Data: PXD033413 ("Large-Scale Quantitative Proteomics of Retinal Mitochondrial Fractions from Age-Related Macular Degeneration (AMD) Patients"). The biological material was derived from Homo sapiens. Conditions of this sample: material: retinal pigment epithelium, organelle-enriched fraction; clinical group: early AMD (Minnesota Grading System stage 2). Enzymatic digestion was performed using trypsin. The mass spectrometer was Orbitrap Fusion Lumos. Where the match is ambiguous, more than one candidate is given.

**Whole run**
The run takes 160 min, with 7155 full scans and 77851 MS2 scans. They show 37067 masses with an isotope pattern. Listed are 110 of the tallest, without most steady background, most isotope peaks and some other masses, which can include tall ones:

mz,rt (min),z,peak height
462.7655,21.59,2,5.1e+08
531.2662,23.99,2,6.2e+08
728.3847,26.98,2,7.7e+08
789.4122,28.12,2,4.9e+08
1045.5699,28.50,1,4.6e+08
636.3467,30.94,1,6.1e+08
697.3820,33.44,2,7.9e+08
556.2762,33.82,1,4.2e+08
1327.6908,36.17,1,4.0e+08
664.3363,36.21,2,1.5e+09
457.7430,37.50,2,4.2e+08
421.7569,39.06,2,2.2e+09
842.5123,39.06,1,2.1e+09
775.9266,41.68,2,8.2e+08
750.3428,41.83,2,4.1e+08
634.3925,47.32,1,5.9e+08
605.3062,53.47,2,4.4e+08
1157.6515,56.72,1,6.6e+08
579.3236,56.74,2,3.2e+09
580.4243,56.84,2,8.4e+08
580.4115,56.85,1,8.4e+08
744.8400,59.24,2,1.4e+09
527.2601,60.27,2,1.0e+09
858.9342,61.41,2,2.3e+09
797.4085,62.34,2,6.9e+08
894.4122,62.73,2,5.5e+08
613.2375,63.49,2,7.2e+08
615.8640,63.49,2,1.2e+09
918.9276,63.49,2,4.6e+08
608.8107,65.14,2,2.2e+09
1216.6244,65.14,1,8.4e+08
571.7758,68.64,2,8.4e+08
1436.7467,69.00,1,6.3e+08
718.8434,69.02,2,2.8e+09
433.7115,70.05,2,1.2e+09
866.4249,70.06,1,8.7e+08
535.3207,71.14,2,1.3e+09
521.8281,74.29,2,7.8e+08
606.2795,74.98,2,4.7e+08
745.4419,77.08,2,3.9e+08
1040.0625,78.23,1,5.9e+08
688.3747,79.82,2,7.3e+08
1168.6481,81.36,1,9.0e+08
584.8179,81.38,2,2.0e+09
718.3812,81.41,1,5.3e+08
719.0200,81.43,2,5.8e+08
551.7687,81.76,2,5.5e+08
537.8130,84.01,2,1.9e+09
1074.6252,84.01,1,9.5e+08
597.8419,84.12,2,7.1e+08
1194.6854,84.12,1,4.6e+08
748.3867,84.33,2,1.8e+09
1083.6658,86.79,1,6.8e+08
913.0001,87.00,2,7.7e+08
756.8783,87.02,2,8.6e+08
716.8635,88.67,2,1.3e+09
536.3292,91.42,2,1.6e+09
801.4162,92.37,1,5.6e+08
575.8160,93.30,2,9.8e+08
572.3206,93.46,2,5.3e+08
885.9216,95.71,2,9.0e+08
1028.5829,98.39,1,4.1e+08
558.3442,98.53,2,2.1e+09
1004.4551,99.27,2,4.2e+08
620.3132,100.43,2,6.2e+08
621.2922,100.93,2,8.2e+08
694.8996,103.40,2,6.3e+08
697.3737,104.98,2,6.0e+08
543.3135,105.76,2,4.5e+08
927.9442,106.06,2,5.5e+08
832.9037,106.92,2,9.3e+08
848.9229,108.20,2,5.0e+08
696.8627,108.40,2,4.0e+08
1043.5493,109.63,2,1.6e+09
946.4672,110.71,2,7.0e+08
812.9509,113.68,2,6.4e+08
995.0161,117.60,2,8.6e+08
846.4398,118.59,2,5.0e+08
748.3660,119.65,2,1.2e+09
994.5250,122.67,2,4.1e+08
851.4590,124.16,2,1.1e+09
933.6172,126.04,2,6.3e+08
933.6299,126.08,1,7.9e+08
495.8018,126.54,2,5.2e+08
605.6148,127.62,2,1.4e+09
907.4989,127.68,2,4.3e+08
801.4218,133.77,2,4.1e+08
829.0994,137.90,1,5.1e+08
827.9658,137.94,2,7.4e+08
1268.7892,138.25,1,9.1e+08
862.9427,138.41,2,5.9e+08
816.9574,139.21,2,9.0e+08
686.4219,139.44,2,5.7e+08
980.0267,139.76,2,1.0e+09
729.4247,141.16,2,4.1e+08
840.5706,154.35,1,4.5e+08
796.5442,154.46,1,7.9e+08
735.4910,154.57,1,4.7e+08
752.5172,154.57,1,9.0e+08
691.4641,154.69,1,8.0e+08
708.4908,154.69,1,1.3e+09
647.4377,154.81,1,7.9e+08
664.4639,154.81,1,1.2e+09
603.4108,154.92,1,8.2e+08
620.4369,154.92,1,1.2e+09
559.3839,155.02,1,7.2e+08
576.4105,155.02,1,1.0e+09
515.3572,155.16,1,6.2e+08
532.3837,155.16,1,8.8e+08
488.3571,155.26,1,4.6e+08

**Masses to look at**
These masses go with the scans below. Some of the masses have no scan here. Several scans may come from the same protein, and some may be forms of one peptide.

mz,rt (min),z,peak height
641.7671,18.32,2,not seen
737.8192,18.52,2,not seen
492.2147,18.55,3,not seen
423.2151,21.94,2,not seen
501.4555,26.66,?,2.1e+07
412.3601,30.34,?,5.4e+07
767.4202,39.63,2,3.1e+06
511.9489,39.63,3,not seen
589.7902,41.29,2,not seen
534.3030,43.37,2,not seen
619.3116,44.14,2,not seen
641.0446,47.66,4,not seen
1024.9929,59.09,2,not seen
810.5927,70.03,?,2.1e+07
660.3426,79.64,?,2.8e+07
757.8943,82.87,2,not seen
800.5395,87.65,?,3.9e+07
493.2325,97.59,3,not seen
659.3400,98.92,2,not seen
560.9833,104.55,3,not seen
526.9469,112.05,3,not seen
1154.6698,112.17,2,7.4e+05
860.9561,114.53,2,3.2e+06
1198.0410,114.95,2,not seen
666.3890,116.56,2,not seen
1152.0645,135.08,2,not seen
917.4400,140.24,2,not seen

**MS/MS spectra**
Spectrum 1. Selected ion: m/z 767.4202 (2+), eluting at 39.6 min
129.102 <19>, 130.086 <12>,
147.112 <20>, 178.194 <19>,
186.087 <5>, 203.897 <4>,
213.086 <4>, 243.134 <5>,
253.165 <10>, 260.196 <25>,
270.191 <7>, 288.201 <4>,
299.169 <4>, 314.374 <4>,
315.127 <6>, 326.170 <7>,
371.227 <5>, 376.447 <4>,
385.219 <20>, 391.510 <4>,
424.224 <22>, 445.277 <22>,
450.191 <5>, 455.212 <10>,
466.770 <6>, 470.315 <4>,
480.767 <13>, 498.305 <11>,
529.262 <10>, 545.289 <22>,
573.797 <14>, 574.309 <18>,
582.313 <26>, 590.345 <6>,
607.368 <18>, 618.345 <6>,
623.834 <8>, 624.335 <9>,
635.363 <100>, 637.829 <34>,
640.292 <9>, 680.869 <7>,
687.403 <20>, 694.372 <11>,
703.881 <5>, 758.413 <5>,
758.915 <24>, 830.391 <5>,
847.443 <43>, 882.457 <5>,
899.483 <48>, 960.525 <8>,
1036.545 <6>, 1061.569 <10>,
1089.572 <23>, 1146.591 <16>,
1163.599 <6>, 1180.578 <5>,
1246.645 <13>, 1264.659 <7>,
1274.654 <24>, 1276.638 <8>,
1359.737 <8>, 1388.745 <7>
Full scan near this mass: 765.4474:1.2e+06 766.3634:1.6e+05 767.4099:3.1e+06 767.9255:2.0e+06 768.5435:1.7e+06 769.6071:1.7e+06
Likeliest peptide: LRDLHPDLEGQLK
Estimated confidence: confident
Alternative assignments: none close
From: UDP-glucose:glycoprotein glucosyltransferase 1 (UGGT1, Q9NYU2)
Marked peaks:
129.102 <19> (y1-H2O), 130.086 <12> (y1-NH3),
147.112 <20> (y1), 178.194 <19> (unassigned),
186.087 <5> (int. GQ), 203.897 <4> (unassigned),
213.086 <4> (int. PD), 243.134 <5> (int. LE),
253.165 <10> (b2-NH3), 260.196 <25> (y2),
270.191 <7> (b2), 288.201 <4> (unassigned),
299.169 <4> (int. GQL), 314.374 <4> (unassigned),
315.127 <6> (int. EGQ), 326.170 <7> (int. PDL),
371.227 <5> (y3-NH3), 376.447 <4> (unassigned),
385.219 <20> (b3), 391.510 <4> (unassigned),
424.224 <22> (b7^2+), 445.277 <22> (y4),
450.191 <5> (unassigned), 455.212 <10> (int. PDLE),
466.770 <6> (unassigned), 470.315 <4> (unassigned),
480.767 <13> (b8^2+), 498.305 <11> (b4),
529.262 <10> (unassigned), 545.289 <22> (b9^2+),
573.797 <14> (b10^2+), 574.309 <18> (unassigned),
582.313 <26> (unassigned), 590.345 <6> (unassigned),
607.368 <18> (a5), 618.345 <6> (b5-NH3),
623.834 <8> (y11-H2O^2+), 624.335 <9> (y11-H2O^2+ isotope),
635.363 <100> (b5), 637.829 <34> (b11^2+),
640.292 <9> (int. PDLEGQ), 680.869 <7> (unassigned),
687.403 <20> (y6), 694.372 <11> (b12^2+),
703.881 <5> (unassigned), 758.413 <5> (parent-H2O^2+),
758.915 <24> (parent-NH3^2+), 830.391 <5> (unassigned),
847.443 <43> (b7), 882.457 <5> (y8-NH3),
899.483 <48> (y8), 960.525 <8> (b8),
1036.545 <6> (y9), 1061.569 <10> (a9),
1089.572 <23> (b9), 1146.591 <16> (b10),
1163.599 <6> (unassigned), 1180.578 <5> (unassigned),
1246.645 <13> (y11-H2O), 1264.659 <7> (y11),
1274.654 <24> (b11), 1276.638 <8> (unassigned),
1359.737 <8> (unassigned), 1388.745 <7> (unassigned)

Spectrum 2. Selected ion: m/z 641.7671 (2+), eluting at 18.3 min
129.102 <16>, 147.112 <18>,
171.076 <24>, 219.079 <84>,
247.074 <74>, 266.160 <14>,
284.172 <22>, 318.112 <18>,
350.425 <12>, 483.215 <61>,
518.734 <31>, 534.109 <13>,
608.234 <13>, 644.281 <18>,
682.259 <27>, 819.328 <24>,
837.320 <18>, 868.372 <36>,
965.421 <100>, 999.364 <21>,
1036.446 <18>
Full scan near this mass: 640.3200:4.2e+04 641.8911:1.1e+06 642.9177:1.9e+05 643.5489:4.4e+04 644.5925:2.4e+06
Likeliest peptide: DMAPSHC(cam)AEHK
Estimated confidence: confident
Alternative assignments: none close
From: GDH/6PGL endoplasmic bifunctional protein (H6PD, O95479)
Marked peaks:
129.102 <16> (y1-H2O), 147.112 <18> (y1),
171.076 <24> (unassigned), 219.079 <84> (a2),
247.074 <74> (b2), 266.160 <14> (y2-H2O),
284.172 <22> (y2), 318.112 <18> (b3),
350.425 <12> (unassigned), 483.215 <61> (y8^2+),
518.734 <31> (y9^2+), 534.109 <13> (unassigned),
608.234 <13> (unassigned), 644.281 <18> (y5),
682.259 <27> (int. PSHC(cam)AE), 819.328 <24> (unassigned),
837.320 <18> (unassigned), 868.372 <36> (y7),
965.421 <100> (y8), 999.364 <21> (b9),
1036.446 <18> (unassigned)

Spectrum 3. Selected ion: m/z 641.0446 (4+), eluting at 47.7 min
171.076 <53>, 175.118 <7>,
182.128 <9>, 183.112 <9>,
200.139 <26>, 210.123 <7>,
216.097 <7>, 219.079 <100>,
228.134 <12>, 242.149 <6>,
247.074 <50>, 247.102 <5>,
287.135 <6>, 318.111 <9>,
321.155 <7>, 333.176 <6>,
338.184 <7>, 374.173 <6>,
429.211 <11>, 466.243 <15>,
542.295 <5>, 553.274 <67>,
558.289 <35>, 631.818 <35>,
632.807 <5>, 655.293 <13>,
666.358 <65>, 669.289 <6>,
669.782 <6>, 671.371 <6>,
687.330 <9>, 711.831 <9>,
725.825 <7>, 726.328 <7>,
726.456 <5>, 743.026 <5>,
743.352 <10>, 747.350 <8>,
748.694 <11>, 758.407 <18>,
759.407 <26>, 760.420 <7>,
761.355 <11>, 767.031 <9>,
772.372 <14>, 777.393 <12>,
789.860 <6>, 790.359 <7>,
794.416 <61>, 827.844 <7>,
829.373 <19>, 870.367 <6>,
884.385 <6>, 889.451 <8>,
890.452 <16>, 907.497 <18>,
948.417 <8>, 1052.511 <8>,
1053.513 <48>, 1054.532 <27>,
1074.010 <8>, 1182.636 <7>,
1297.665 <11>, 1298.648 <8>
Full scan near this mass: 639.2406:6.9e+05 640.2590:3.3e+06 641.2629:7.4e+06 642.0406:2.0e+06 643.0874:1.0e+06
Likeliest peptide: DMAPSHC(cam)AEHKDQFLQLSQYR
Estimated confidence: confident
Alternative assignments: none close
From: GDH/6PGL endoplasmic bifunctional protein (H6PD, O95479)
Marked peaks:
171.076 <53> (unassigned), 175.118 <7> (y1),
182.128 <9> (unassigned), 183.112 <9> (unassigned),
200.139 <26> (unassigned), 210.123 <7> (unassigned),
216.097 <7> (int. SQ), 219.079 <100> (a2),
228.134 <12> (unassigned), 242.149 <6> (int. LQ),
247.074 <50> (b2), 247.102 <5> (unassigned),
287.135 <6> (unassigned), 318.111 <9> (b3),
321.155 <7> (y2-NH3), 333.176 <6> (unassigned),
338.184 <7> (y2), 374.173 <6> (unassigned),
429.211 <11> (unassigned), 466.243 <15> (y3),
542.295 <5> (unassigned), 553.274 <67> (y4),
558.289 <35> (unassigned), 631.818 <35> (unassigned),
632.807 <5> (unassigned), 655.293 <13> (unassigned),
666.358 <65> (y5), 669.289 <6> (unassigned),
669.782 <6> (unassigned), 671.371 <6> (unassigned),
687.330 <9> (y16^3+), 711.831 <9> (unassigned),
725.825 <7> (unassigned), 726.328 <7> (unassigned),
726.456 <5> (unassigned), 743.026 <5> (unassigned),
743.352 <10> (unassigned), 747.350 <8> (unassigned),
748.694 <11> (y18^3+), 758.407 <18> (unassigned),
759.407 <26> (unassigned), 760.420 <7> (unassigned),
761.355 <11> (unassigned), 767.031 <9> (unassigned),
772.372 <14> (y19^3+), 777.393 <12> (y6-NH3),
789.860 <6> (unassigned), 790.359 <7> (unassigned),
794.416 <61> (y6), 827.844 <7> (b14^2+),
829.373 <19> (unassigned), 870.367 <6> (unassigned),
884.385 <6> (b15^2+), 889.451 <8> (unassigned),
890.452 <16> (unassigned), 907.497 <18> (y7),
948.417 <8> (b16^2+), 1052.511 <8> (unassigned),
1053.513 <48> (unassigned), 1054.532 <27> (unassigned),
1074.010 <8> (y17^2+), 1182.636 <7> (y9),
1297.665 <11> (y10), 1298.648 <8> (unassigned)
Likely also present: QVYMSLPQGEK, 2+, precursor 640.32. Ions: 228.134 = b2, 333.176 = y3, 558.289 = y5, 671.371 = y6, 758.407 = y7, 889.451 = y8, 1052.511 = y9

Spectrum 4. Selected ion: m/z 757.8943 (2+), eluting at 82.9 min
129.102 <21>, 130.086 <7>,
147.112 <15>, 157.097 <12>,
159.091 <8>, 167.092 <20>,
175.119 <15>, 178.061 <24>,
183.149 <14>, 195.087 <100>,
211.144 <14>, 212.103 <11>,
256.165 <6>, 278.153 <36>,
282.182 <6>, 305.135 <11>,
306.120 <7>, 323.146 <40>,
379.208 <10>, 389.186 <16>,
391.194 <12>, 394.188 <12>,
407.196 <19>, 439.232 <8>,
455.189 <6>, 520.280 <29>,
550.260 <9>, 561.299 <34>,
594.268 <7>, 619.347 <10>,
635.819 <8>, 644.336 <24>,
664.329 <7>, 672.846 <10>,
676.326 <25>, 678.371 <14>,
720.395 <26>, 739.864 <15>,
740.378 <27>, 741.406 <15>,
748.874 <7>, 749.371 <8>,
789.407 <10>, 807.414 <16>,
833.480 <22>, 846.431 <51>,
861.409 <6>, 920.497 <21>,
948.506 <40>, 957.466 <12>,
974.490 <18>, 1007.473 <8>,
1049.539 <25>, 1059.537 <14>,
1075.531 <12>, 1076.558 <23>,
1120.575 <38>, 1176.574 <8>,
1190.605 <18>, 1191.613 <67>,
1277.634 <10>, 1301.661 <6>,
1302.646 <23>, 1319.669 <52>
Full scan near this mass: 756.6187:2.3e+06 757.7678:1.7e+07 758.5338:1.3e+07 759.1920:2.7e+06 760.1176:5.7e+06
Likeliest peptide: LGGPNQDLTVLEMK
Estimated confidence: confident
Alternative assignments: none close
From: Protein OS-9 (OS9, Q13438)
Marked peaks:
129.102 <21> (y1-H2O), 130.086 <7> (y1-NH3),
147.112 <15> (y1), 157.097 <12> (unassigned),
159.091 <8> (unassigned), 167.092 <20> (unassigned),
175.119 <15> (unassigned), 178.061 <24> (unassigned),
183.149 <14> (unassigned), 195.087 <100> (unassigned),
211.144 <14> (unassigned), 212.103 <11> (int. GGP),
256.165 <6> (unassigned), 278.153 <36> (y2),
282.182 <6> (unassigned), 305.135 <11> (unassigned),
306.120 <7> (unassigned), 323.146 <40> (unassigned),
379.208 <10> (unassigned), 389.186 <16> (y3-H2O),
391.194 <12> (unassigned), 394.188 <12> (unassigned),
407.196 <19> (y3), 439.232 <8> (b5),
455.189 <6> (int. PNQD), 520.280 <29> (y4),
550.260 <9> (b6-NH3), 561.299 <34> (unassigned),
594.268 <7> (unassigned), 619.347 <10> (y5),
635.819 <8> (y11-NH3^2+), 644.336 <24> (y11^2+),
664.329 <7> (y12-NH3^2+), 672.846 <10> (y12^2+),
676.326 <25> (unassigned), 678.371 <14> (unassigned),
720.395 <26> (y6), 739.864 <15> (unassigned),
740.378 <27> (unassigned), 741.406 <15> (unassigned),
748.874 <7> (unassigned), 749.371 <8> (unassigned),
789.407 <10> (unassigned), 807.414 <16> (unassigned),
833.480 <22> (y7), 846.431 <51> (unassigned),
861.409 <6> (unassigned), 920.497 <21> (unassigned),
948.506 <40> (y8), 957.466 <12> (unassigned),
974.490 <18> (unassigned), 1007.473 <8> (unassigned),
1049.539 <25> (unassigned), 1059.537 <14> (y9-NH3),
1075.531 <12> (unassigned), 1076.558 <23> (y9),
1120.575 <38> (unassigned), 1176.574 <8> (unassigned),
1190.605 <18> (y10), 1191.613 <67> (unassigned),
1277.634 <10> (unassigned), 1301.661 <6> (unassigned),
1302.646 <23> (unassigned), 1319.669 <52> (unassigned)

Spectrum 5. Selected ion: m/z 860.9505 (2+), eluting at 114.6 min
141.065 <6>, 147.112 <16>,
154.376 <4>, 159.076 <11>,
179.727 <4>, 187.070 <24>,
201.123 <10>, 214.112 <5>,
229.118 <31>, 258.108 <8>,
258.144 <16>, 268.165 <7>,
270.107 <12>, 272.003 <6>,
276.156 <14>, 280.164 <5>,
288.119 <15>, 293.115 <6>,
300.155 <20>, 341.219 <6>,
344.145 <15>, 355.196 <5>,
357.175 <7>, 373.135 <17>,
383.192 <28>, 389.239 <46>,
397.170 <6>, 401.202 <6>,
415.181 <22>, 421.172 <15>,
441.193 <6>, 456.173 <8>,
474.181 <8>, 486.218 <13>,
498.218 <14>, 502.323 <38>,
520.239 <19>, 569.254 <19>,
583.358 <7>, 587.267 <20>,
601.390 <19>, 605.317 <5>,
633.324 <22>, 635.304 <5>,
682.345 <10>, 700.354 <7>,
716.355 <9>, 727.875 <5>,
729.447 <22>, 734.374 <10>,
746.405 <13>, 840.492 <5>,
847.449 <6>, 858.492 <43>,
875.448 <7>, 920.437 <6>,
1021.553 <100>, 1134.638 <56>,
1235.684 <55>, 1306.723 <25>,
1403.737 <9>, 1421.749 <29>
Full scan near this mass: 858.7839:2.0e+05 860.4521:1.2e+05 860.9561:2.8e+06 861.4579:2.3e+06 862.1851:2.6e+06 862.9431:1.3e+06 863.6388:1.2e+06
Likeliest peptide: ADIDATLYEQVILEK
Estimated confidence: confident
Alternative assignments: none close
From: Anoctamin-10 (ANO10, Q9NW15)
Marked peaks:
141.065 <6> (unassigned), 147.112 <16> (y1),
154.376 <4> (unassigned), 159.076 <11> (a2),
179.727 <4> (unassigned), 187.070 <24> (b2),
201.123 <10> (int. DI-CO), 214.112 <5> (unassigned),
229.118 <31> (int. DI), 258.108 <8> (int. EQ),
258.144 <16> (y2-H2O), 268.165 <7> (unassigned),
270.107 <12> (int. DAT-H2O), 272.003 <6> (unassigned),
276.156 <14> (y2), 280.164 <5> (unassigned),
288.119 <15> (int. DAT), 293.115 <6> (int. YE),
300.155 <20> (b3), 341.219 <6> (int. QVI),
344.145 <15> (int. DID), 355.196 <5> (unassigned),
357.175 <7> (int. EQV), 373.135 <17> (unassigned),
383.192 <28> (unassigned), 389.239 <46> (y3),
397.170 <6> (b4-H2O), 401.202 <6> (int. IDAT),
415.181 <22> (b4), 421.172 <15> (int. YEQ),
441.193 <6> (unassigned), 456.173 <8> (unassigned),
474.181 <8> (unassigned), 486.218 <13> (b5),
498.218 <14> (unassigned), 502.323 <38> (y4),
520.239 <19> (int. YEQV), 569.254 <19> (b6-H2O),
583.358 <7> (unassigned), 587.267 <20> (b6),
601.390 <19> (y5), 605.317 <5> (unassigned),
633.324 <22> (unassigned), 635.304 <5> (unassigned),
682.345 <10> (b7-H2O), 700.354 <7> (b7),
716.355 <9> (unassigned), 727.875 <5> (unassigned),
729.447 <22> (y6), 734.374 <10> (unassigned),
746.405 <13> (unassigned), 840.492 <5> (unassigned),
847.449 <6> (unassigned), 858.492 <43> (y7),
875.448 <7> (unassigned), 920.437 <6> (unassigned),
1021.553 <100> (y8), 1134.638 <56> (y9),
1235.684 <55> (y10), 1306.723 <25> (y11),
1403.737 <9> (y12-H2O), 1421.749 <29> (y12)

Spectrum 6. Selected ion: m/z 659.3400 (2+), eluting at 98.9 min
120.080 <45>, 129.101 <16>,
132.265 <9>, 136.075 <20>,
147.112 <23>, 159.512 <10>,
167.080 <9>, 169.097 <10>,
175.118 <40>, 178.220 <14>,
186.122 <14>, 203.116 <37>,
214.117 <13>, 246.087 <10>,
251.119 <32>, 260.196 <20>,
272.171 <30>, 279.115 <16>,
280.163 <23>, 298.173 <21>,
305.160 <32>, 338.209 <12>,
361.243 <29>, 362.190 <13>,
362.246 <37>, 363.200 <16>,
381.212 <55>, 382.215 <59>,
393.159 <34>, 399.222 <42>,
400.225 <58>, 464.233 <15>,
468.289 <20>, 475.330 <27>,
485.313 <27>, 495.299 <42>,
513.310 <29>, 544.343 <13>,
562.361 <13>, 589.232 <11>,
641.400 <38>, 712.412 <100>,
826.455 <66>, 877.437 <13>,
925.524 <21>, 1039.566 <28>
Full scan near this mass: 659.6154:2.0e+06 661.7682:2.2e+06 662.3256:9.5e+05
Likeliest peptide: FMNVNPFPVPR
Estimated confidence: confident
Alternative assignments: none close
From: Evolutionarily conserved signaling intermediate in Toll pathway, mitochondrial (ECSIT, Q9BQ95)
Marked peaks:
120.080 <45> (immonium F), 129.101 <16> (unassigned),
132.265 <9> (unassigned), 136.075 <20> (unassigned),
147.112 <23> (unassigned), 159.512 <10> (unassigned),
167.080 <9> (unassigned), 169.097 <10> (unassigned),
175.118 <40> (y1), 178.220 <14> (unassigned),
186.122 <14> (unassigned), 203.116 <37> (unassigned),
214.117 <13> (unassigned), 246.087 <10> (unassigned),
251.119 <32> (a2), 260.196 <20> (unassigned),
272.171 <30> (y2), 279.115 <16> (b2),
280.163 <23> (unassigned), 298.173 <21> (unassigned),
305.160 <32> (unassigned), 338.209 <12> (unassigned),
361.243 <29> (unassigned), 362.190 <13> (unassigned),
362.246 <37> (unassigned), 363.200 <16> (unassigned),
381.212 <55> (unassigned), 382.215 <59> (unassigned),
393.159 <34> (b3), 399.222 <42> (unassigned),
400.225 <58> (unassigned), 464.233 <15> (unassigned),
468.289 <20> (y4), 475.330 <27> (unassigned),
485.313 <27> (unassigned), 495.299 <42> (unassigned),
513.310 <29> (unassigned), 544.343 <13> (unassigned),
562.361 <13> (unassigned), 589.232 <11> (unassigned),
641.400 <38> (unassigned), 712.412 <100> (y6),
826.455 <66> (y7), 877.437 <13> (unassigned),
925.524 <21> (y8), 1039.566 <28> (y9)

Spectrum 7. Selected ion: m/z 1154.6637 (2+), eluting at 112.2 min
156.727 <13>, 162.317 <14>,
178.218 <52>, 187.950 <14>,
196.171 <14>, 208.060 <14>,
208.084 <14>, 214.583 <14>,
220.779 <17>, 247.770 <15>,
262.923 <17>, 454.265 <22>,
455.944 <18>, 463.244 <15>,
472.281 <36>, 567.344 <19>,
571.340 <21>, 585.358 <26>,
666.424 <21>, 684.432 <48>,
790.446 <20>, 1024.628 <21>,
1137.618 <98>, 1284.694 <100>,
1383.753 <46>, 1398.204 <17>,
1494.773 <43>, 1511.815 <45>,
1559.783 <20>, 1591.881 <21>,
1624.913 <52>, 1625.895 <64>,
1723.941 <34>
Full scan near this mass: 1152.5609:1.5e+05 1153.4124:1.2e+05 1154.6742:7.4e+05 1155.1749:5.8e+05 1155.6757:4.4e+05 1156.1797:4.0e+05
Likeliest peptide: LLTSGIVIQVFPLHDSEALKK
Estimated confidence: probable
Alternative assignments: none close
From: Anoctamin-10 (ANO10, Q9NW15)
Marked peaks:
156.727 <13> (unassigned), 162.317 <14> (unassigned),
178.218 <52> (unassigned), 187.950 <14> (unassigned),
196.171 <14> (unassigned), 208.060 <14> (unassigned),
208.084 <14> (unassigned), 214.583 <14> (unassigned),
220.779 <17> (unassigned), 247.770 <15> (unassigned),
262.923 <17> (unassigned), 454.265 <22> (b5-H2O),
455.944 <18> (unassigned), 463.244 <15> (unassigned),
472.281 <36> (b5), 567.344 <19> (b6-H2O),
571.340 <21> (y5-NH3), 585.358 <26> (b6),
666.424 <21> (b7-H2O), 684.432 <48> (b7),
790.446 <20> (y7), 1024.628 <21> (b10),
1137.618 <98> (y10), 1284.694 <100> (y11),
1383.753 <46> (y12), 1398.204 <17> (unassigned),
1494.773 <43> (y13-NH3), 1511.815 <45> (y13),
1559.783 <20> (unassigned), 1591.881 <21> (unassigned),
1624.913 <52> (y14), 1625.895 <64> (unassigned),
1723.941 <34> (y15)

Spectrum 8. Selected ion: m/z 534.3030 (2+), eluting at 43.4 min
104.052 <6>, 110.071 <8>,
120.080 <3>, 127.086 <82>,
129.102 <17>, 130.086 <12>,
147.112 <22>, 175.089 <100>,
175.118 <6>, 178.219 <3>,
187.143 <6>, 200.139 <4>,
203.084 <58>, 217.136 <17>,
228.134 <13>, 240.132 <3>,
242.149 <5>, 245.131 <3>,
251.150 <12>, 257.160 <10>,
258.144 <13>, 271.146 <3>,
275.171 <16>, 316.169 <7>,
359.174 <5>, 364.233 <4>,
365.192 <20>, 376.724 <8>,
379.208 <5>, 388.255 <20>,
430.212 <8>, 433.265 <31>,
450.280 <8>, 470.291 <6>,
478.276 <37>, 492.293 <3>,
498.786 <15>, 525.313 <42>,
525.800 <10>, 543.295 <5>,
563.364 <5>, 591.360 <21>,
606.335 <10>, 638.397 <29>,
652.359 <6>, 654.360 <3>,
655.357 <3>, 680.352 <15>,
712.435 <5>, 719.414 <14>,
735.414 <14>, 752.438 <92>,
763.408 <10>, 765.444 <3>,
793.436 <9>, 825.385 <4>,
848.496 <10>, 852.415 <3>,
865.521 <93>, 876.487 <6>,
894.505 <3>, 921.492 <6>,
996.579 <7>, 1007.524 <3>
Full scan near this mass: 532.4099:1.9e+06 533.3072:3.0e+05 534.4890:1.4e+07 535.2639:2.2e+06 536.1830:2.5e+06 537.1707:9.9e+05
Likeliest peptide: AMINLHIQK
Estimated confidence: confident
Alternative assignments: none close
From: CDGSH iron-sulfur domain-containing protein 1 (CISD1, Q9NZ45)
Marked peaks:
104.052 <6> (immonium M), 110.071 <8> (immonium H),
120.080 <3> (unassigned), 127.086 <82> (unassigned),
129.102 <17> (y1-H2O), 130.086 <12> (y1-NH3),
147.112 <22> (y1), 175.089 <100> (a2),
175.118 <6> (unassigned), 178.219 <3> (unassigned),
187.143 <6> (unassigned), 200.139 <4> (int. IN-CO),
203.084 <58> (b2), 217.136 <17> (int. MI-CO),
228.134 <13> (int. IN), 240.132 <3> (unassigned),
242.149 <5> (int. IQ), 245.131 <3> (int. MI),
251.150 <12> (int. LH), 257.160 <10> (y2-H2O),
258.144 <13> (y2-NH3), 271.146 <3> (unassigned),
275.171 <16> (y2), 316.169 <7> (b3),
359.174 <5> (int. MIN), 364.233 <4> (int. LHI),
365.192 <20> (int. NLH), 376.724 <8> (y6^2+),
379.208 <5> (int. HIQ), 388.255 <20> (y3),
430.212 <8> (b4), 433.265 <31> (y7^2+),
450.280 <8> (unassigned), 470.291 <6> (unassigned),
478.276 <37> (int. INLH), 492.293 <3> (int. LHIQ),
498.786 <15> (y8^2+), 525.313 <42> (y4),
525.800 <10> (unassigned), 543.295 <5> (b5),
563.364 <5> (unassigned), 591.360 <21> (unassigned),
606.335 <10> (unassigned), 638.397 <29> (y5),
652.359 <6> (a6), 654.360 <3> (unassigned),
655.357 <3> (unassigned), 680.352 <15> (b6),
712.435 <5> (unassigned), 719.414 <14> (unassigned),
735.414 <14> (y6-NH3), 752.438 <92> (y6),
763.408 <10> (unassigned), 765.444 <3> (a7),
793.436 <9> (b7), 825.385 <4> (unassigned),
848.496 <10> (y7-NH3), 852.415 <3> (unassigned),
865.521 <93> (y7), 876.487 <6> (unassigned),
894.505 <3> (unassigned), 921.492 <6> (b8),
996.579 <7> (unassigned), 1007.524 <3> (unassigned)

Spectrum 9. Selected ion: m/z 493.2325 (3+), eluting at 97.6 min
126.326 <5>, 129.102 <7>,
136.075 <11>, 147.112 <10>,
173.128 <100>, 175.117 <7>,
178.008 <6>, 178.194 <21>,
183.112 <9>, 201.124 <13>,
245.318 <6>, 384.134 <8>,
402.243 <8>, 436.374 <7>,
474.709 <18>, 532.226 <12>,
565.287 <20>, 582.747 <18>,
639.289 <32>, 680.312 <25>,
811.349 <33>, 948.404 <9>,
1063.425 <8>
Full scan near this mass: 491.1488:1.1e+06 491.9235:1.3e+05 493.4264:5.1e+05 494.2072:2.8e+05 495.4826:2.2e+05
Likeliest peptide: SLLTDHMDFWGR
Estimated confidence: confident
Alternative assignments: none close
From: UDP-glucuronosyltransferase 3A2 (UGT3A2, Q3SY77) (or a close relative)
Marked peaks:
126.326 <5> (unassigned), 129.102 <7> (unassigned),
136.075 <11> (unassigned), 147.112 <10> (unassigned),
173.128 <100> (a2), 175.117 <7> (y1),
178.008 <6> (unassigned), 178.194 <21> (unassigned),
183.112 <9> (b2-H2O), 201.124 <13> (b2),
245.318 <6> (unassigned), 384.134 <8> (int. DHM),
402.243 <8> (unassigned), 436.374 <7> (unassigned),
474.709 <18> (y7^2+), 532.226 <12> (y8^2+),
565.287 <20> (y4), 582.747 <18> (y9^2+),
639.289 <32> (y10^2+), 680.312 <25> (y5),
811.349 <33> (y6), 948.404 <9> (y7),
1063.425 <8> (y8)

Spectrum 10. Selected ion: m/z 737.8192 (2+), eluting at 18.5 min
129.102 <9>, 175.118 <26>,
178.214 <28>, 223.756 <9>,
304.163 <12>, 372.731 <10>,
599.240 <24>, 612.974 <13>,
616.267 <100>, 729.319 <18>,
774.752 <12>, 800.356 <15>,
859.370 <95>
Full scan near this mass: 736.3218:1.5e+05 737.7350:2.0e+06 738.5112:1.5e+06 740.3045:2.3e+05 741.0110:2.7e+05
Likeliest peptide: RQSEDPSC(cam)PNER
Estimated confidence: probable
Alternative assignments: none close
From: Anoctamin-6 (ANO6, Q4KMQ2)
Marked peaks:
129.102 <9> (unassigned), 175.118 <26> (y1),
178.214 <28> (unassigned), 223.756 <9> (unassigned),
304.163 <12> (y2), 372.731 <10> (unassigned),
599.240 <24> (b5-NH3), 612.974 <13> (unassigned),
616.267 <100> (b5), 729.319 <18> (unassigned),
774.752 <12> (unassigned), 800.356 <15> (b7),
859.370 <95> (y7)

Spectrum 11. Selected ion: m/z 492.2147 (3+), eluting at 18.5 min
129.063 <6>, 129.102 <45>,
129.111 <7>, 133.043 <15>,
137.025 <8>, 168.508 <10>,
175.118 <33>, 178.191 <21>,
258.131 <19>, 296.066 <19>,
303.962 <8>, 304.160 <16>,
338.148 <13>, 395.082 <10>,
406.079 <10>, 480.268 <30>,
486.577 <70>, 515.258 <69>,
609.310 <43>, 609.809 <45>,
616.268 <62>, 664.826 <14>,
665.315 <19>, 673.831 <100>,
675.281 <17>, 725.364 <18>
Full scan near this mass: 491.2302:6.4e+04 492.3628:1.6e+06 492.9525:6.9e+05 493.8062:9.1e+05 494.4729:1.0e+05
Same neutral mass as scan 10, in a different charge state and at about the same time. Shared peaks include that scan's b5, y1 and y2.
Likeliest peptide: RQSEDPSC(cam)PNER
Estimated confidence: probable
Alternative assignments: none close
From: Anoctamin-6 (ANO6, Q4KMQ2)
Marked peaks:
129.063 <6> (unassigned), 129.102 <45> (unassigned),
129.111 <7> (unassigned), 133.043 <15> (immonium C(cam)),
137.025 <8> (unassigned), 168.508 <10> (unassigned),
175.118 <33> (y1), 178.191 <21> (unassigned),
258.131 <19> (y4^2+), 296.066 <19> (unassigned),
303.962 <8> (unassigned), 304.160 <16> (y2),
338.148 <13> (y5^2+), 395.082 <10> (unassigned),
406.079 <10> (unassigned), 480.268 <30> (unassigned),
486.577 <70> (unassigned), 515.258 <69> (y4),
609.310 <43> (unassigned), 609.809 <45> (unassigned),
616.268 <62> (b5), 664.826 <14> (unassigned),
665.315 <19> (unassigned), 673.831 <100> (unassigned),
675.281 <17> (y5), 725.364 <18> (unassigned)

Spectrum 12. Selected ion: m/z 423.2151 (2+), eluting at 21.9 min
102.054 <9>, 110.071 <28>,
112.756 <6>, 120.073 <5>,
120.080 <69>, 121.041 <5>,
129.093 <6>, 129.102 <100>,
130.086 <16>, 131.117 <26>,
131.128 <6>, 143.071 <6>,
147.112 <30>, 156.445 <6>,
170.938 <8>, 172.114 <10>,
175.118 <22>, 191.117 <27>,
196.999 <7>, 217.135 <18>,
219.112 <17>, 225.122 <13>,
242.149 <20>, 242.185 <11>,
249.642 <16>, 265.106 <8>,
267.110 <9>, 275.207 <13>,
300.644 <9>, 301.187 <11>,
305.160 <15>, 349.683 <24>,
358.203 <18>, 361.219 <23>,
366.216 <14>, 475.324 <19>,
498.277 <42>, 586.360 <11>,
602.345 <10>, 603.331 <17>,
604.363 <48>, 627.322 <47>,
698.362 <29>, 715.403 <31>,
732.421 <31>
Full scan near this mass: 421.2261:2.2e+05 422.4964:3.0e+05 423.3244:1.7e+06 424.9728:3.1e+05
Likeliest peptide: FAEHSVR
Estimated confidence: confident
Alternative assignments: none close
From: Evolutionarily conserved signaling intermediate in Toll pathway, mitochondrial (ECSIT, Q9BQ95)
Marked peaks:
102.054 <9> (immonium E), 110.071 <28> (immonium H),
112.756 <6> (unassigned), 120.073 <5> (unassigned),
120.080 <69> (immonium F), 121.041 <5> (unassigned),
129.093 <6> (unassigned), 129.102 <100> (unassigned),
130.086 <16> (unassigned), 131.117 <26> (unassigned),
131.128 <6> (unassigned), 143.071 <6> (unassigned),
147.112 <30> (unassigned), 156.445 <6> (unassigned),
170.938 <8> (unassigned), 172.114 <10> (unassigned),
175.118 <22> (y1), 191.117 <27> (a2),
196.999 <7> (unassigned), 217.135 <18> (unassigned),
219.112 <17> (b2), 225.122 <13> (unassigned),
242.149 <20> (unassigned), 242.185 <11> (unassigned),
249.642 <16> (y4^2+), 265.106 <8> (unassigned),
267.110 <9> (unassigned), 275.207 <13> (unassigned),
300.644 <9> (unassigned), 301.187 <11> (unassigned),
305.160 <15> (y5-H2O^2+), 349.683 <24> (y6^2+),
358.203 <18> (unassigned), 361.219 <23> (y3),
366.216 <14> (unassigned), 475.324 <19> (unassigned),
498.277 <42> (y4), 586.360 <11> (unassigned),
602.345 <10> (unassigned), 603.331 <17> (unassigned),
604.363 <48> (unassigned), 627.322 <47> (y5),
698.362 <29> (y6), 715.403 <31> (unassigned),
732.421 <31> (unassigned)

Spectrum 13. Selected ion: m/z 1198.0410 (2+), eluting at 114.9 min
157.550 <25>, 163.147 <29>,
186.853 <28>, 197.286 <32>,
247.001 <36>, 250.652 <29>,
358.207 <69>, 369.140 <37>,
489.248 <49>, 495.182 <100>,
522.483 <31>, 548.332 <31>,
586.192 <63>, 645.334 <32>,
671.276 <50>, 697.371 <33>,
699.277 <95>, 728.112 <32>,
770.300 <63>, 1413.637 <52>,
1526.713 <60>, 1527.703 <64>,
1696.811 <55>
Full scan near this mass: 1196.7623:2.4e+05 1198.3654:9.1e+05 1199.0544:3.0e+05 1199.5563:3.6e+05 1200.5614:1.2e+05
Likeliest peptide: (pyro)-QQEC(cam)GIAVLEQMENHGVMPNK
Estimated confidence: probable
Alternative assignments: none close
From: Evolutionarily conserved signaling intermediate in Toll pathway, mitochondrial (ECSIT, Q9BQ95)
Marked peaks:
157.550 <25> (unassigned), 163.147 <29> (unassigned),
186.853 <28> (unassigned), 197.286 <32> (unassigned),
247.001 <36> (unassigned), 250.652 <29> (unassigned),
358.207 <69> (y3), 369.140 <37> (b3),
489.248 <49> (y4), 495.182 <100> (unassigned),
522.483 <31> (unassigned), 548.332 <31> (unassigned),
586.192 <63> (b5), 645.334 <32> (y6),
671.276 <50> (a6), 697.371 <33> (unassigned),
699.277 <95> (b6), 728.112 <32> (unassigned),
770.300 <63> (b7), 1413.637 <52> (y12),
1526.713 <60> (y13), 1527.703 <64> (y13 isotope),
1696.811 <55> (y15)

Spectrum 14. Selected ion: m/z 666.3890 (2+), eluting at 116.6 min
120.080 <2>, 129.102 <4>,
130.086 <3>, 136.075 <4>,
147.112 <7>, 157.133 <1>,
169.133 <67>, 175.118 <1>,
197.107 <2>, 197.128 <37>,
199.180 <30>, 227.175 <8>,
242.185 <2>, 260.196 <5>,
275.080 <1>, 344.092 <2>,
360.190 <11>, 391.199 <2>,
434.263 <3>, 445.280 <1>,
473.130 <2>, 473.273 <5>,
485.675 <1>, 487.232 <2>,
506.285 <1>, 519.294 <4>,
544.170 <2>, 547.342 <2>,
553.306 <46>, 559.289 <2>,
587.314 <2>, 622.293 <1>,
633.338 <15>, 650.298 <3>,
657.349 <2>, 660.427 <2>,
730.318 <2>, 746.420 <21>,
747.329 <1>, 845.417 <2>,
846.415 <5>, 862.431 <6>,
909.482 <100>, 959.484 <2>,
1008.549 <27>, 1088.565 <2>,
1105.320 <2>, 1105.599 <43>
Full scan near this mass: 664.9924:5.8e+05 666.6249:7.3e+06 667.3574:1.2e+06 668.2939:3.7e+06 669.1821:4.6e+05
Likeliest peptide: LLPVYLNC(cam)VLK
Estimated confidence: confident
Alternative assignments: none close
From: Protein transport protein Sec24C (SEC24C, P53992)
Marked peaks:
120.080 <2> (unassigned), 129.102 <4> (y1-H2O),
130.086 <3> (y1-NH3), 136.075 <4> (immonium Y),
147.112 <7> (y1), 157.133 <1> (unassigned),
169.133 <67> (int. PV-CO), 175.118 <1> (unassigned),
197.107 <2> (unassigned), 197.128 <37> (int. PV),
199.180 <30> (a2), 227.175 <8> (b2),
242.185 <2> (y2-H2O), 260.196 <5> (y2),
275.080 <1> (int. NC(cam)), 344.092 <2> (unassigned),
360.190 <11> (int. PVY), 391.199 <2> (int. YLN),
434.263 <3> (unassigned), 445.280 <1> (unassigned),
473.130 <2> (unassigned), 473.273 <5> (int. LPVY),
485.675 <1> (unassigned), 487.232 <2> (int. LNC(cam)V),
506.285 <1> (unassigned), 519.294 <4> (y4),
544.170 <2> (unassigned), 547.342 <2> (unassigned),
553.306 <46> (y9^2+), 559.289 <2> (unassigned),
587.314 <2> (int. PVYLN), 622.293 <1> (unassigned),
633.338 <15> (y5), 650.298 <3> (unassigned),
657.349 <2> (unassigned), 660.427 <2> (unassigned),
730.318 <2> (unassigned), 746.420 <21> (y6),
747.329 <1> (unassigned), 845.417 <2> (unassigned),
846.415 <5> (unassigned), 862.431 <6> (unassigned),
909.482 <100> (y7), 959.484 <2> (unassigned),
1008.549 <27> (y8), 1088.565 <2> (unassigned),
1105.320 <2> (unassigned), 1105.599 <43> (y9)

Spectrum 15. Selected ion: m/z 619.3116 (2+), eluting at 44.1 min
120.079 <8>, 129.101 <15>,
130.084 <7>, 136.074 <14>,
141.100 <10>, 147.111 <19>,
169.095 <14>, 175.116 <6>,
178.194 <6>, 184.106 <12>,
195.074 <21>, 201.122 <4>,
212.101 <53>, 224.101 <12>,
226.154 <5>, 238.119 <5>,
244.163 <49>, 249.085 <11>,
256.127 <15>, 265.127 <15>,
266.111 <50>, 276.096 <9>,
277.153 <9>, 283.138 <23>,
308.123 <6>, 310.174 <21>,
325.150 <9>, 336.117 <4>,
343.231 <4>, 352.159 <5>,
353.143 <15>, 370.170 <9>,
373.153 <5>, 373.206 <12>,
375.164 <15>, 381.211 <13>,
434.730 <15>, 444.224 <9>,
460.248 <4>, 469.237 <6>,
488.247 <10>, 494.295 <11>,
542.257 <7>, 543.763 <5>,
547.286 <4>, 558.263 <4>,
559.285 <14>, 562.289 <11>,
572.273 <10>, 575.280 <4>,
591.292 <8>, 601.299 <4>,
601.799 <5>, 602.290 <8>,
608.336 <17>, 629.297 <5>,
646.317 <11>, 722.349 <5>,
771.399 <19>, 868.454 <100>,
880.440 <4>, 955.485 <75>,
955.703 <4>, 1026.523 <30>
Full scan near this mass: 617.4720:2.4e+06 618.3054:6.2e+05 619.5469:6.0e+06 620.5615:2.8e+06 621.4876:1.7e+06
Likeliest peptide: NPASPYNLAYK
Estimated confidence: confident
Alternative assignments: none close
From: Renin receptor (ATP6AP2, O75787)
Marked peaks:
120.079 <8> (unassigned), 129.101 <15> (y1-H2O),
130.084 <7> (y1-NH3), 136.074 <14> (immonium Y),
141.100 <10> (int. PA-CO), 147.111 <19> (y1),
169.095 <14> (int. PA), 175.116 <6> (unassigned),
178.194 <6> (unassigned), 184.106 <12> (a2),
195.074 <21> (b2-NH3), 201.122 <4> (unassigned),
212.101 <53> (b2), 224.101 <12> (unassigned),
226.154 <5> (unassigned), 238.119 <5> (int. PAS-H2O),
244.163 <49> (unassigned), 249.085 <11> (unassigned),
256.127 <15> (int. PAS), 265.127 <15> (b3-H2O),
266.111 <50> (b3-NH3), 276.096 <9> (unassigned),
277.153 <9> (unassigned), 283.138 <23> (b3),
308.123 <6> (unassigned), 310.174 <21> (y2),
325.150 <9> (unassigned), 336.117 <4> (unassigned),
343.231 <4> (unassigned), 352.159 <5> (b4-H2O),
353.143 <15> (b4-NH3), 370.170 <9> (b4),
373.153 <5> (unassigned), 373.206 <12> (unassigned),
375.164 <15> (int. PYN), 381.211 <13> (y3),
434.730 <15> (y7^2+), 444.224 <9> (unassigned),
460.248 <4> (unassigned), 469.237 <6> (y8-H2O^2+),
488.247 <10> (int. PYNL), 494.295 <11> (y4),
542.257 <7> (unassigned), 543.763 <5> (unassigned),
547.286 <4> (unassigned), 558.263 <4> (unassigned),
559.285 <14> (int. PYNLA), 562.289 <11> (y10^2+),
572.273 <10> (unassigned), 575.280 <4> (unassigned),
591.292 <8> (unassigned), 601.299 <4> (unassigned),
601.799 <5> (unassigned), 602.290 <8> (unassigned),
608.336 <17> (y5), 629.297 <5> (unassigned),
646.317 <11> (unassigned), 722.349 <5> (int. PYNLAY),
771.399 <19> (y6), 868.454 <100> (y7),
880.440 <4> (unassigned), 955.485 <75> (y8),
955.703 <4> (unassigned), 1026.523 <30> (y9)

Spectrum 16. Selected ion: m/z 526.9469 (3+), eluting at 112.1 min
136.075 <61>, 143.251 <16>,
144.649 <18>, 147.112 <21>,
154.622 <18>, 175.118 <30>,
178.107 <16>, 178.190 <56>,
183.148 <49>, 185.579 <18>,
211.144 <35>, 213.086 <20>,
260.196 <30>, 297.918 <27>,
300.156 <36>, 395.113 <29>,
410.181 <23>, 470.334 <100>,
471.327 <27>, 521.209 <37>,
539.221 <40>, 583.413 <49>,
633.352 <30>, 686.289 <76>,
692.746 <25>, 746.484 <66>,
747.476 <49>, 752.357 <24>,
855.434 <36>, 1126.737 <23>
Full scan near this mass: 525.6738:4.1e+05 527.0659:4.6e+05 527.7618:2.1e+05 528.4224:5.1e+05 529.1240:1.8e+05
Likeliest peptide: EHGSQFFYLPIIK
Estimated confidence: confident
Alternative assignments: none close
From: Kinesin-like protein KIF13A (KIF13A, Q9H1H9)
Marked peaks:
136.075 <61> (immonium Y), 143.251 <16> (unassigned),
144.649 <18> (unassigned), 147.112 <21> (y1),
154.622 <18> (unassigned), 175.118 <30> (unassigned),
178.107 <16> (unassigned), 178.190 <56> (unassigned),
183.148 <49> (int. LP-CO), 185.579 <18> (unassigned),
211.144 <35> (int. LP), 213.086 <20> (unassigned),
260.196 <30> (y2), 297.918 <27> (unassigned),
300.156 <36> (unassigned), 395.113 <29> (unassigned),
410.181 <23> (unassigned), 470.334 <100> (y4),
471.327 <27> (unassigned), 521.209 <37> (b5-H2O),
539.221 <40> (b5), 583.413 <49> (y5),
633.352 <30> (unassigned), 686.289 <76> (b6),
692.746 <25> (unassigned), 746.484 <66> (y6),
747.476 <49> (unassigned), 752.357 <24> (unassigned),
855.434 <36> (unassigned), 1126.737 <23> (unassigned)

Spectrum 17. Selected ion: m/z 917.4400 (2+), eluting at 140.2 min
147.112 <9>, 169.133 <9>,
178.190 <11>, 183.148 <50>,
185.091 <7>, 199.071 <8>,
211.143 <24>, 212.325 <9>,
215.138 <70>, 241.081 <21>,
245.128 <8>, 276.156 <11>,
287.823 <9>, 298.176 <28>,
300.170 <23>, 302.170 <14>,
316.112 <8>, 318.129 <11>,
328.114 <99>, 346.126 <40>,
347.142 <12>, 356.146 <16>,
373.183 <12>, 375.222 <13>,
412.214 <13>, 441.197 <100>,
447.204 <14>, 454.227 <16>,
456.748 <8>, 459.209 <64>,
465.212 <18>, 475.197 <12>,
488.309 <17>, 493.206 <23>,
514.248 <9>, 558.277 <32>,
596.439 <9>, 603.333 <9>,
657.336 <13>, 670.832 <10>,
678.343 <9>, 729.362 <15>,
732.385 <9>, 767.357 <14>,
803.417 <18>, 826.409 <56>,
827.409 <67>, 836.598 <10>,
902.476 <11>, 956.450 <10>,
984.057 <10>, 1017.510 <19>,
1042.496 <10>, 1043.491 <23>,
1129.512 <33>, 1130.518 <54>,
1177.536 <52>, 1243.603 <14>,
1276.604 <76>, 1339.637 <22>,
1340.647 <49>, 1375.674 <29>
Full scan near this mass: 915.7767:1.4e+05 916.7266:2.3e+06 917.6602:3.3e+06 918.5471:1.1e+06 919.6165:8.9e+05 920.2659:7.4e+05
Likeliest peptide: (ac)-SESLVVC(cam)DVAEDLVEK
Estimated confidence: confident
Alternative assignments: none close
From: Glia maturation factor beta (GMFB, P60983)
Marked peaks:
147.112 <9> (y1), 169.133 <9> (unassigned),
178.190 <11> (unassigned), 183.148 <50> (unassigned),
185.091 <7> (unassigned), 199.071 <8> (unassigned),
211.143 <24> (unassigned), 212.325 <9> (unassigned),
215.138 <70> (unassigned), 241.081 <21> (b2-H2O),
245.128 <8> (unassigned), 276.156 <11> (y2),
287.823 <9> (unassigned), 298.176 <28> (unassigned),
300.170 <23> (unassigned), 302.170 <14> (unassigned),
316.112 <8> (int. AED), 318.129 <11> (a3),
328.114 <99> (b3-H2O), 346.126 <40> (b3),
347.142 <12> (unassigned), 356.146 <16> (unassigned),
373.183 <12> (unassigned), 375.222 <13> (y3),
412.214 <13> (unassigned), 441.197 <100> (b4-H2O),
447.204 <14> (unassigned), 454.227 <16> (unassigned),
456.748 <8> (unassigned), 459.209 <64> (b4),
465.212 <18> (unassigned), 475.197 <12> (unassigned),
488.309 <17> (y4), 493.206 <23> (unassigned),
514.248 <9> (unassigned), 558.277 <32> (b5),
596.439 <9> (unassigned), 603.333 <9> (y5),
657.336 <13> (b6), 670.832 <10> (unassigned),
678.343 <9> (unassigned), 729.362 <15> (unassigned),
732.385 <9> (y6), 767.357 <14> (unassigned),
803.417 <18> (y7), 826.409 <56> (unassigned),
827.409 <67> (unassigned), 836.598 <10> (unassigned),
902.476 <11> (y8), 956.450 <10> (unassigned),
984.057 <10> (unassigned), 1017.510 <19> (y9),
1042.496 <10> (unassigned), 1043.491 <23> (unassigned),
1129.512 <33> (unassigned), 1130.518 <54> (unassigned),
1177.536 <52> (y10), 1243.603 <14> (unassigned),
1276.604 <76> (y11), 1339.637 <22> (unassigned),
1340.647 <49> (unassigned), 1375.674 <29> (y12)

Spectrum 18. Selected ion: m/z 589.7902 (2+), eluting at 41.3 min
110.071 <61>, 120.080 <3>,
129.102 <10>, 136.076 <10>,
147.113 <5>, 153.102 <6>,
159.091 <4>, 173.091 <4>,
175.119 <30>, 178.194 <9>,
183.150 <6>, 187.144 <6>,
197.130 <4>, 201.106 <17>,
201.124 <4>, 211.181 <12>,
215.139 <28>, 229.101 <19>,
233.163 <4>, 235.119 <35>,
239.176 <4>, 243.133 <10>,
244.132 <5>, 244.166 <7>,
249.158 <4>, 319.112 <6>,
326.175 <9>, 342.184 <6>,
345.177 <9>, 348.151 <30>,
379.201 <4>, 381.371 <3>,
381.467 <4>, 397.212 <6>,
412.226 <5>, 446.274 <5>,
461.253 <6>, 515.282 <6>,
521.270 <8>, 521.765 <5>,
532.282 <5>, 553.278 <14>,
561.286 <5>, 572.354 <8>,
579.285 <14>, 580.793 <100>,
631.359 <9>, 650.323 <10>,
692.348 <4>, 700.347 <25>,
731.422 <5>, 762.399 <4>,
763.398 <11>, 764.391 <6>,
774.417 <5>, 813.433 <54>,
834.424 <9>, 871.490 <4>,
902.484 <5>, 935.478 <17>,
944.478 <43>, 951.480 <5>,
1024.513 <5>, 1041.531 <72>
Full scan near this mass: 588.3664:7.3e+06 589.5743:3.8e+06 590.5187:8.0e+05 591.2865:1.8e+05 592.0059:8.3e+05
Likeliest peptide: HPMLFSYQR
Estimated confidence: confident
Alternative assignments: none close
From: Palmitoyl thioesterase CPT1C (CPT1C, Q8TCG5)
Marked peaks:
110.071 <61> (immonium H), 120.080 <3> (immonium F),
129.102 <10> (unassigned), 136.076 <10> (immonium Y),
147.113 <5> (unassigned), 153.102 <6> (unassigned),
159.091 <4> (unassigned), 173.091 <4> (unassigned),
175.119 <30> (y1), 178.194 <9> (unassigned),
183.150 <6> (unassigned), 187.144 <6> (unassigned),
197.130 <4> (unassigned), 201.106 <17> (int. PM-CO),
201.124 <4> (unassigned), 211.181 <12> (unassigned),
215.139 <28> (unassigned), 229.101 <19> (int. PM),
233.163 <4> (unassigned), 235.119 <35> (b2),
239.176 <4> (unassigned), 243.133 <10> (unassigned),
244.132 <5> (unassigned), 244.166 <7> (unassigned),
249.158 <4> (unassigned), 319.112 <6> (unassigned),
326.175 <9> (unassigned), 342.184 <6> (unassigned),
345.177 <9> (unassigned), 348.151 <30> (b3-H2O),
379.201 <4> (unassigned), 381.371 <3> (unassigned),
381.467 <4> (unassigned), 397.212 <6> (unassigned),
412.226 <5> (unassigned), 446.274 <5> (unassigned),
461.253 <6> (unassigned), 515.282 <6> (unassigned),
521.270 <8> (y8^2+), 521.765 <5> (unassigned),
532.282 <5> (unassigned), 553.278 <14> (y4),
561.286 <5> (unassigned), 572.354 <8> (unassigned),
579.285 <14> (unassigned), 580.793 <100> (parent-H2O^2+),
631.359 <9> (unassigned), 650.323 <10> (unassigned),
692.348 <4> (unassigned), 700.347 <25> (y5),
731.422 <5> (unassigned), 762.399 <4> (unassigned),
763.398 <11> (unassigned), 764.391 <6> (unassigned),
774.417 <5> (unassigned), 813.433 <54> (y6),
834.424 <9> (unassigned), 871.490 <4> (unassigned),
902.484 <5> (unassigned), 935.478 <17> (unassigned),
944.478 <43> (y7), 951.480 <5> (unassigned),
1024.513 <5> (y8-NH3), 1041.531 <72> (y8)

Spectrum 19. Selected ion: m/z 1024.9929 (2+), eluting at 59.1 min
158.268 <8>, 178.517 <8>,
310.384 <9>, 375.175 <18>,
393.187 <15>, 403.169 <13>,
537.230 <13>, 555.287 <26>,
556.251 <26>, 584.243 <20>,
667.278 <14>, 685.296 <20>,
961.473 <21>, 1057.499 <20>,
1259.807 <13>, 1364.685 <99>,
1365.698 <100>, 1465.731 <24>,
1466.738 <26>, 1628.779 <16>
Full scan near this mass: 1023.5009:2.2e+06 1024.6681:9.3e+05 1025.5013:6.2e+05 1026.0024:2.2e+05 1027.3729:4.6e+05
Likeliest peptide: EGPHYTPPIPNYQPPEGR
Estimated confidence: probable
Alternative assignments: none close
From: Large ribosomal subunit protein mL40 (MRPL40, Q9NQ50)
Marked peaks:
158.268 <8> (unassigned), 178.517 <8> (unassigned),
310.384 <9> (unassigned), 375.175 <18> (unassigned),
393.187 <15> (unassigned), 403.169 <13> (b4-H2O),
537.230 <13> (unassigned), 555.287 <26> (y5),
556.251 <26> (a5), 584.243 <20> (b5),
667.278 <14> (b6-H2O), 685.296 <20> (b6),
961.473 <21> (unassigned), 1057.499 <20> (y9),
1259.807 <13> (unassigned), 1364.685 <99> (y12),
1365.698 <100> (y12 isotope), 1465.731 <24> (y13),
1466.738 <26> (y13 isotope), 1628.779 <16> (unassigned)

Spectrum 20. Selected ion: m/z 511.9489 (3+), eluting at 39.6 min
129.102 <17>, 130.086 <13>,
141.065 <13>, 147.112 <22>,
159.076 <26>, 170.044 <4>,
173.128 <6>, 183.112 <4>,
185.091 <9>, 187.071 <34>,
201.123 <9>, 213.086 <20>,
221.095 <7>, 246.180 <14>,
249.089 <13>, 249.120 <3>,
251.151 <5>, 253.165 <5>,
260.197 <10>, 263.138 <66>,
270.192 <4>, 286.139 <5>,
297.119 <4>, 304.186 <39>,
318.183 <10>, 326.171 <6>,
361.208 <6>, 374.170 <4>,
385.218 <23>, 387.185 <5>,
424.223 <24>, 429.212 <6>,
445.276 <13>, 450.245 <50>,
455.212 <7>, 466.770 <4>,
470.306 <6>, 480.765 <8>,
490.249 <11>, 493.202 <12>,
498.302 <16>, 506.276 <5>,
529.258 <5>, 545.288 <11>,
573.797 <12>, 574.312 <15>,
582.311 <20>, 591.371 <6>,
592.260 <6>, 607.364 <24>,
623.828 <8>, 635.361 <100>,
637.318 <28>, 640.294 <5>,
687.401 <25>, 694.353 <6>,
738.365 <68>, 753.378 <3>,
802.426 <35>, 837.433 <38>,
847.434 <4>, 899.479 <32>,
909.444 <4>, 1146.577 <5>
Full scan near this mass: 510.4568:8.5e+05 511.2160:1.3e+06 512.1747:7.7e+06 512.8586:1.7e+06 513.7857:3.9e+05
Same neutral mass as scan 1, at another charge and at about the same time. The peaks in common include that scan's b9^2+, b10, b10^2+, y1, y2, y4, y6 and y8.
Likeliest peptide: LRDLHPDLEGQLK
Estimated confidence: confident
Alternative assignments: none close
From: UDP-glucose:glycoprotein glucosyltransferase 1 (UGGT1, Q9NYU2)
Marked peaks:
129.102 <17> (y1-H2O), 130.086 <13> (y1-NH3),
141.065 <13> (unassigned), 147.112 <22> (y1),
159.076 <26> (unassigned), 170.044 <4> (unassigned),
173.128 <6> (unassigned), 183.112 <4> (unassigned),
185.091 <9> (int. PD-CO), 187.071 <34> (unassigned),
201.123 <9> (unassigned), 213.086 <20> (int. PD),
221.095 <7> (unassigned), 246.180 <14> (unassigned),
249.089 <13> (unassigned), 249.120 <3> (unassigned),
251.151 <5> (int. LH), 253.165 <5> (b2-NH3),
260.197 <10> (y2), 263.138 <66> (unassigned),
270.192 <4> (b2), 286.139 <5> (unassigned),
297.119 <4> (unassigned), 304.186 <39> (unassigned),
318.183 <10> (b5^2+), 326.171 <6> (int. PDL),
361.208 <6> (unassigned), 374.170 <4> (unassigned),
385.218 <23> (b3), 387.185 <5> (unassigned),
424.223 <24> (b7^2+), 429.212 <6> (unassigned),
445.276 <13> (y4), 450.245 <50> (y8^2+),
455.212 <7> (int. PDLE), 466.770 <4> (unassigned),
470.306 <6> (a4), 480.765 <8> (b8^2+),
490.249 <11> (unassigned), 493.202 <12> (unassigned),
498.302 <16> (b4), 506.276 <5> (parent-NH3^3+),
529.258 <5> (unassigned), 545.288 <11> (b9^2+),
573.797 <12> (b10^2+), 574.312 <15> (y5),
582.311 <20> (unassigned), 591.371 <6> (unassigned),
592.260 <6> (unassigned), 607.364 <24> (a5),
623.828 <8> (y11-H2O^2+), 635.361 <100> (b5),
637.318 <28> (unassigned), 640.294 <5> (int. PDLEGQ),
687.401 <25> (y6), 694.353 <6> (unassigned),
738.365 <68> (unassigned), 753.378 <3> (unassigned),
802.426 <35> (y7), 837.433 <38> (unassigned),
847.434 <4> (b7), 899.479 <32> (y8),
909.444 <4> (unassigned), 1146.577 <5> (b10)
Likely also present: GEVTFEDVK, 2+, precursor 512.25. Ions: 187.071 = b2, 246.180 = y2, 286.139 = b3, 361.208 = y3, 387.185 = b4, 490.249 = y4, 637.318 = y5, 738.365 = y6, 837.433 = y7

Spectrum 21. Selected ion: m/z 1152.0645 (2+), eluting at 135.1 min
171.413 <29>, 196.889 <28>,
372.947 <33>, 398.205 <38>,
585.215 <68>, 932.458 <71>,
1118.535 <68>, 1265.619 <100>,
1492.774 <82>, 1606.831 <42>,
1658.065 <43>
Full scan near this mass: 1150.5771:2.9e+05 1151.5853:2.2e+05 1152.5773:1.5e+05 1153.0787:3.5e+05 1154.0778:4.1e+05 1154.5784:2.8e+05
Likeliest peptide: (pyro)-QDKDDIINIFSVASGHLYER
Estimated confidence: possible
Alternative assignments: none close
From: UDP-glucose:glycoprotein glucosyltransferase 1 (UGGT1, Q9NYU2), if the peptide is right
Marked peaks:
171.413 <29> (unassigned), 196.889 <28> (unassigned),
372.947 <33> (unassigned), 398.205 <38> (unassigned),
585.215 <68> (b5), 932.458 <71> (y8),
1118.535 <68> (unassigned), 1265.619 <100> (y11),
1492.774 <82> (y13), 1606.831 <42> (unassigned),
1658.065 <43> (unassigned)

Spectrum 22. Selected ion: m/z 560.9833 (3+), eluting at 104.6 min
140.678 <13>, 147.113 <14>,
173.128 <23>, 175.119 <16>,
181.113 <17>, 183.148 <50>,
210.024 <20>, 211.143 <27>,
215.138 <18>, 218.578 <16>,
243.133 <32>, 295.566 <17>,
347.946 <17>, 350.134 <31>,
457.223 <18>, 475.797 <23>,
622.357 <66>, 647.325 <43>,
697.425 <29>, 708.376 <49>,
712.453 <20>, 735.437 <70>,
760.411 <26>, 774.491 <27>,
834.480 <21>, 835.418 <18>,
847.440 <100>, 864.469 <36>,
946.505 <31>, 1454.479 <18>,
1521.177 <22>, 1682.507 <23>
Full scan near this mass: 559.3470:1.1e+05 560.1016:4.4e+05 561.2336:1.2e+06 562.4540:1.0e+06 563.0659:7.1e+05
Likeliest peptide: KPPGELLVSLEELEK
Estimated confidence: probable
Alternative assignments: none close
From: Intermembrane lipid transfer protein VPS13A (VPS13A, Q96RL7)
Marked peaks:
140.678 <13> (unassigned), 147.113 <14> (y1),
173.128 <23> (unassigned), 175.119 <16> (unassigned),
181.113 <17> (unassigned), 183.148 <50> (unassigned),
210.024 <20> (unassigned), 211.143 <27> (unassigned),
215.138 <18> (unassigned), 218.578 <16> (unassigned),
243.133 <32> (unassigned), 295.566 <17> (unassigned),
347.946 <17> (unassigned), 350.134 <31> (unassigned),
457.223 <18> (unassigned), 475.797 <23> (unassigned),
622.357 <66> (b6), 647.325 <43> (y5),
697.425 <29> (unassigned), 708.376 <49> (unassigned),
712.453 <20> (unassigned), 735.437 <70> (b7),
760.411 <26> (y6), 774.491 <27> (unassigned),
834.480 <21> (unassigned), 835.418 <18> (unassigned),
847.440 <100> (y7), 864.469 <36> (unassigned),
946.505 <31> (y8), 1454.479 <18> (unassigned),
1521.177 <22> (unassigned), 1682.507 <23> (unassigned)

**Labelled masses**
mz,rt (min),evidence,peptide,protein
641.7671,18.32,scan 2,DMAPSHC(cam)AEHK,H6PD
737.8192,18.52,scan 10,RQSEDPSC(cam)PNER,ANO6
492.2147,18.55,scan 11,RQSEDPSC(cam)PNER,ANO6
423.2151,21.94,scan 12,FAEHSVR,ECSIT
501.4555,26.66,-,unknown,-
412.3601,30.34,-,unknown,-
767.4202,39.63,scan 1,LRDLHPDLEGQLK,UGGT1
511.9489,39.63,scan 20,LRDLHPDLEGQLK,UGGT1
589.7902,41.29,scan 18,HPMLFSYQR,CPT1C
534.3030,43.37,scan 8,AMINLHIQK,CISD1
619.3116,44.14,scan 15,NPASPYNLAYK,ATP6AP2
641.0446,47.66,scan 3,DMAPSHC(cam)AEHKDQFLQLSQYR,H6PD
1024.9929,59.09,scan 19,EGPHYTPPIPNYQPPEGR,MRPL40
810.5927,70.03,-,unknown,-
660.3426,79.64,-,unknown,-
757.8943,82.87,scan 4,LGGPNQDLTVLEMK,OS9
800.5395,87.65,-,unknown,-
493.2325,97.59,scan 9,SLLTDHMDFWGR,UGT3A2 (or a close relative)
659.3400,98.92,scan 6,FMNVNPFPVPR,ECSIT
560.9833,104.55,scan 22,KPPGELLVSLEELEK,VPS13A
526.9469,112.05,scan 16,EHGSQFFYLPIIK,KIF13A
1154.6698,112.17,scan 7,LLTSGIVIQVFPLHDSEALKK,ANO10
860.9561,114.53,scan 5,ADIDATLYEQVILEK,ANO10
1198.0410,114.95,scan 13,(pyro)-QQEC(cam)GIAVLEQMENHGVMPNK,ECSIT
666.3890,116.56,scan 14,LLPVYLNC(cam)VLK,SEC24C
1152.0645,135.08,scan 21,(pyro)-QDKDDIINIFSVASGHLYER (uncertain),"UGGT1, if the peptide is right"
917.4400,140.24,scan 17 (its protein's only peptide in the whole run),(ac)-SESLVVC(cam)DVAEDLVEK,GMFB (rests on one peptide)

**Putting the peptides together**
- Scans 2 and 3: 2 peptides of GDH/6PGL endoplasmic bifunctional protein (H6PD, O95479). These scans cover residues 89-109 of its 791 residues.
- Scans 5 and 7: 2 peptides of Anoctamin-10 (ANO10, Q9NW15). These scans cover residues 161-181 and 472-486 of its 660 residues.
- Scans 6, 12 and 13: 3 peptides of Evolutionarily conserved signaling intermediate in Toll pathway, mitochondrial (ECSIT, Q9BQ95). These scans cover residues 96-102, 157-177 and 207-217 of its 431 residues.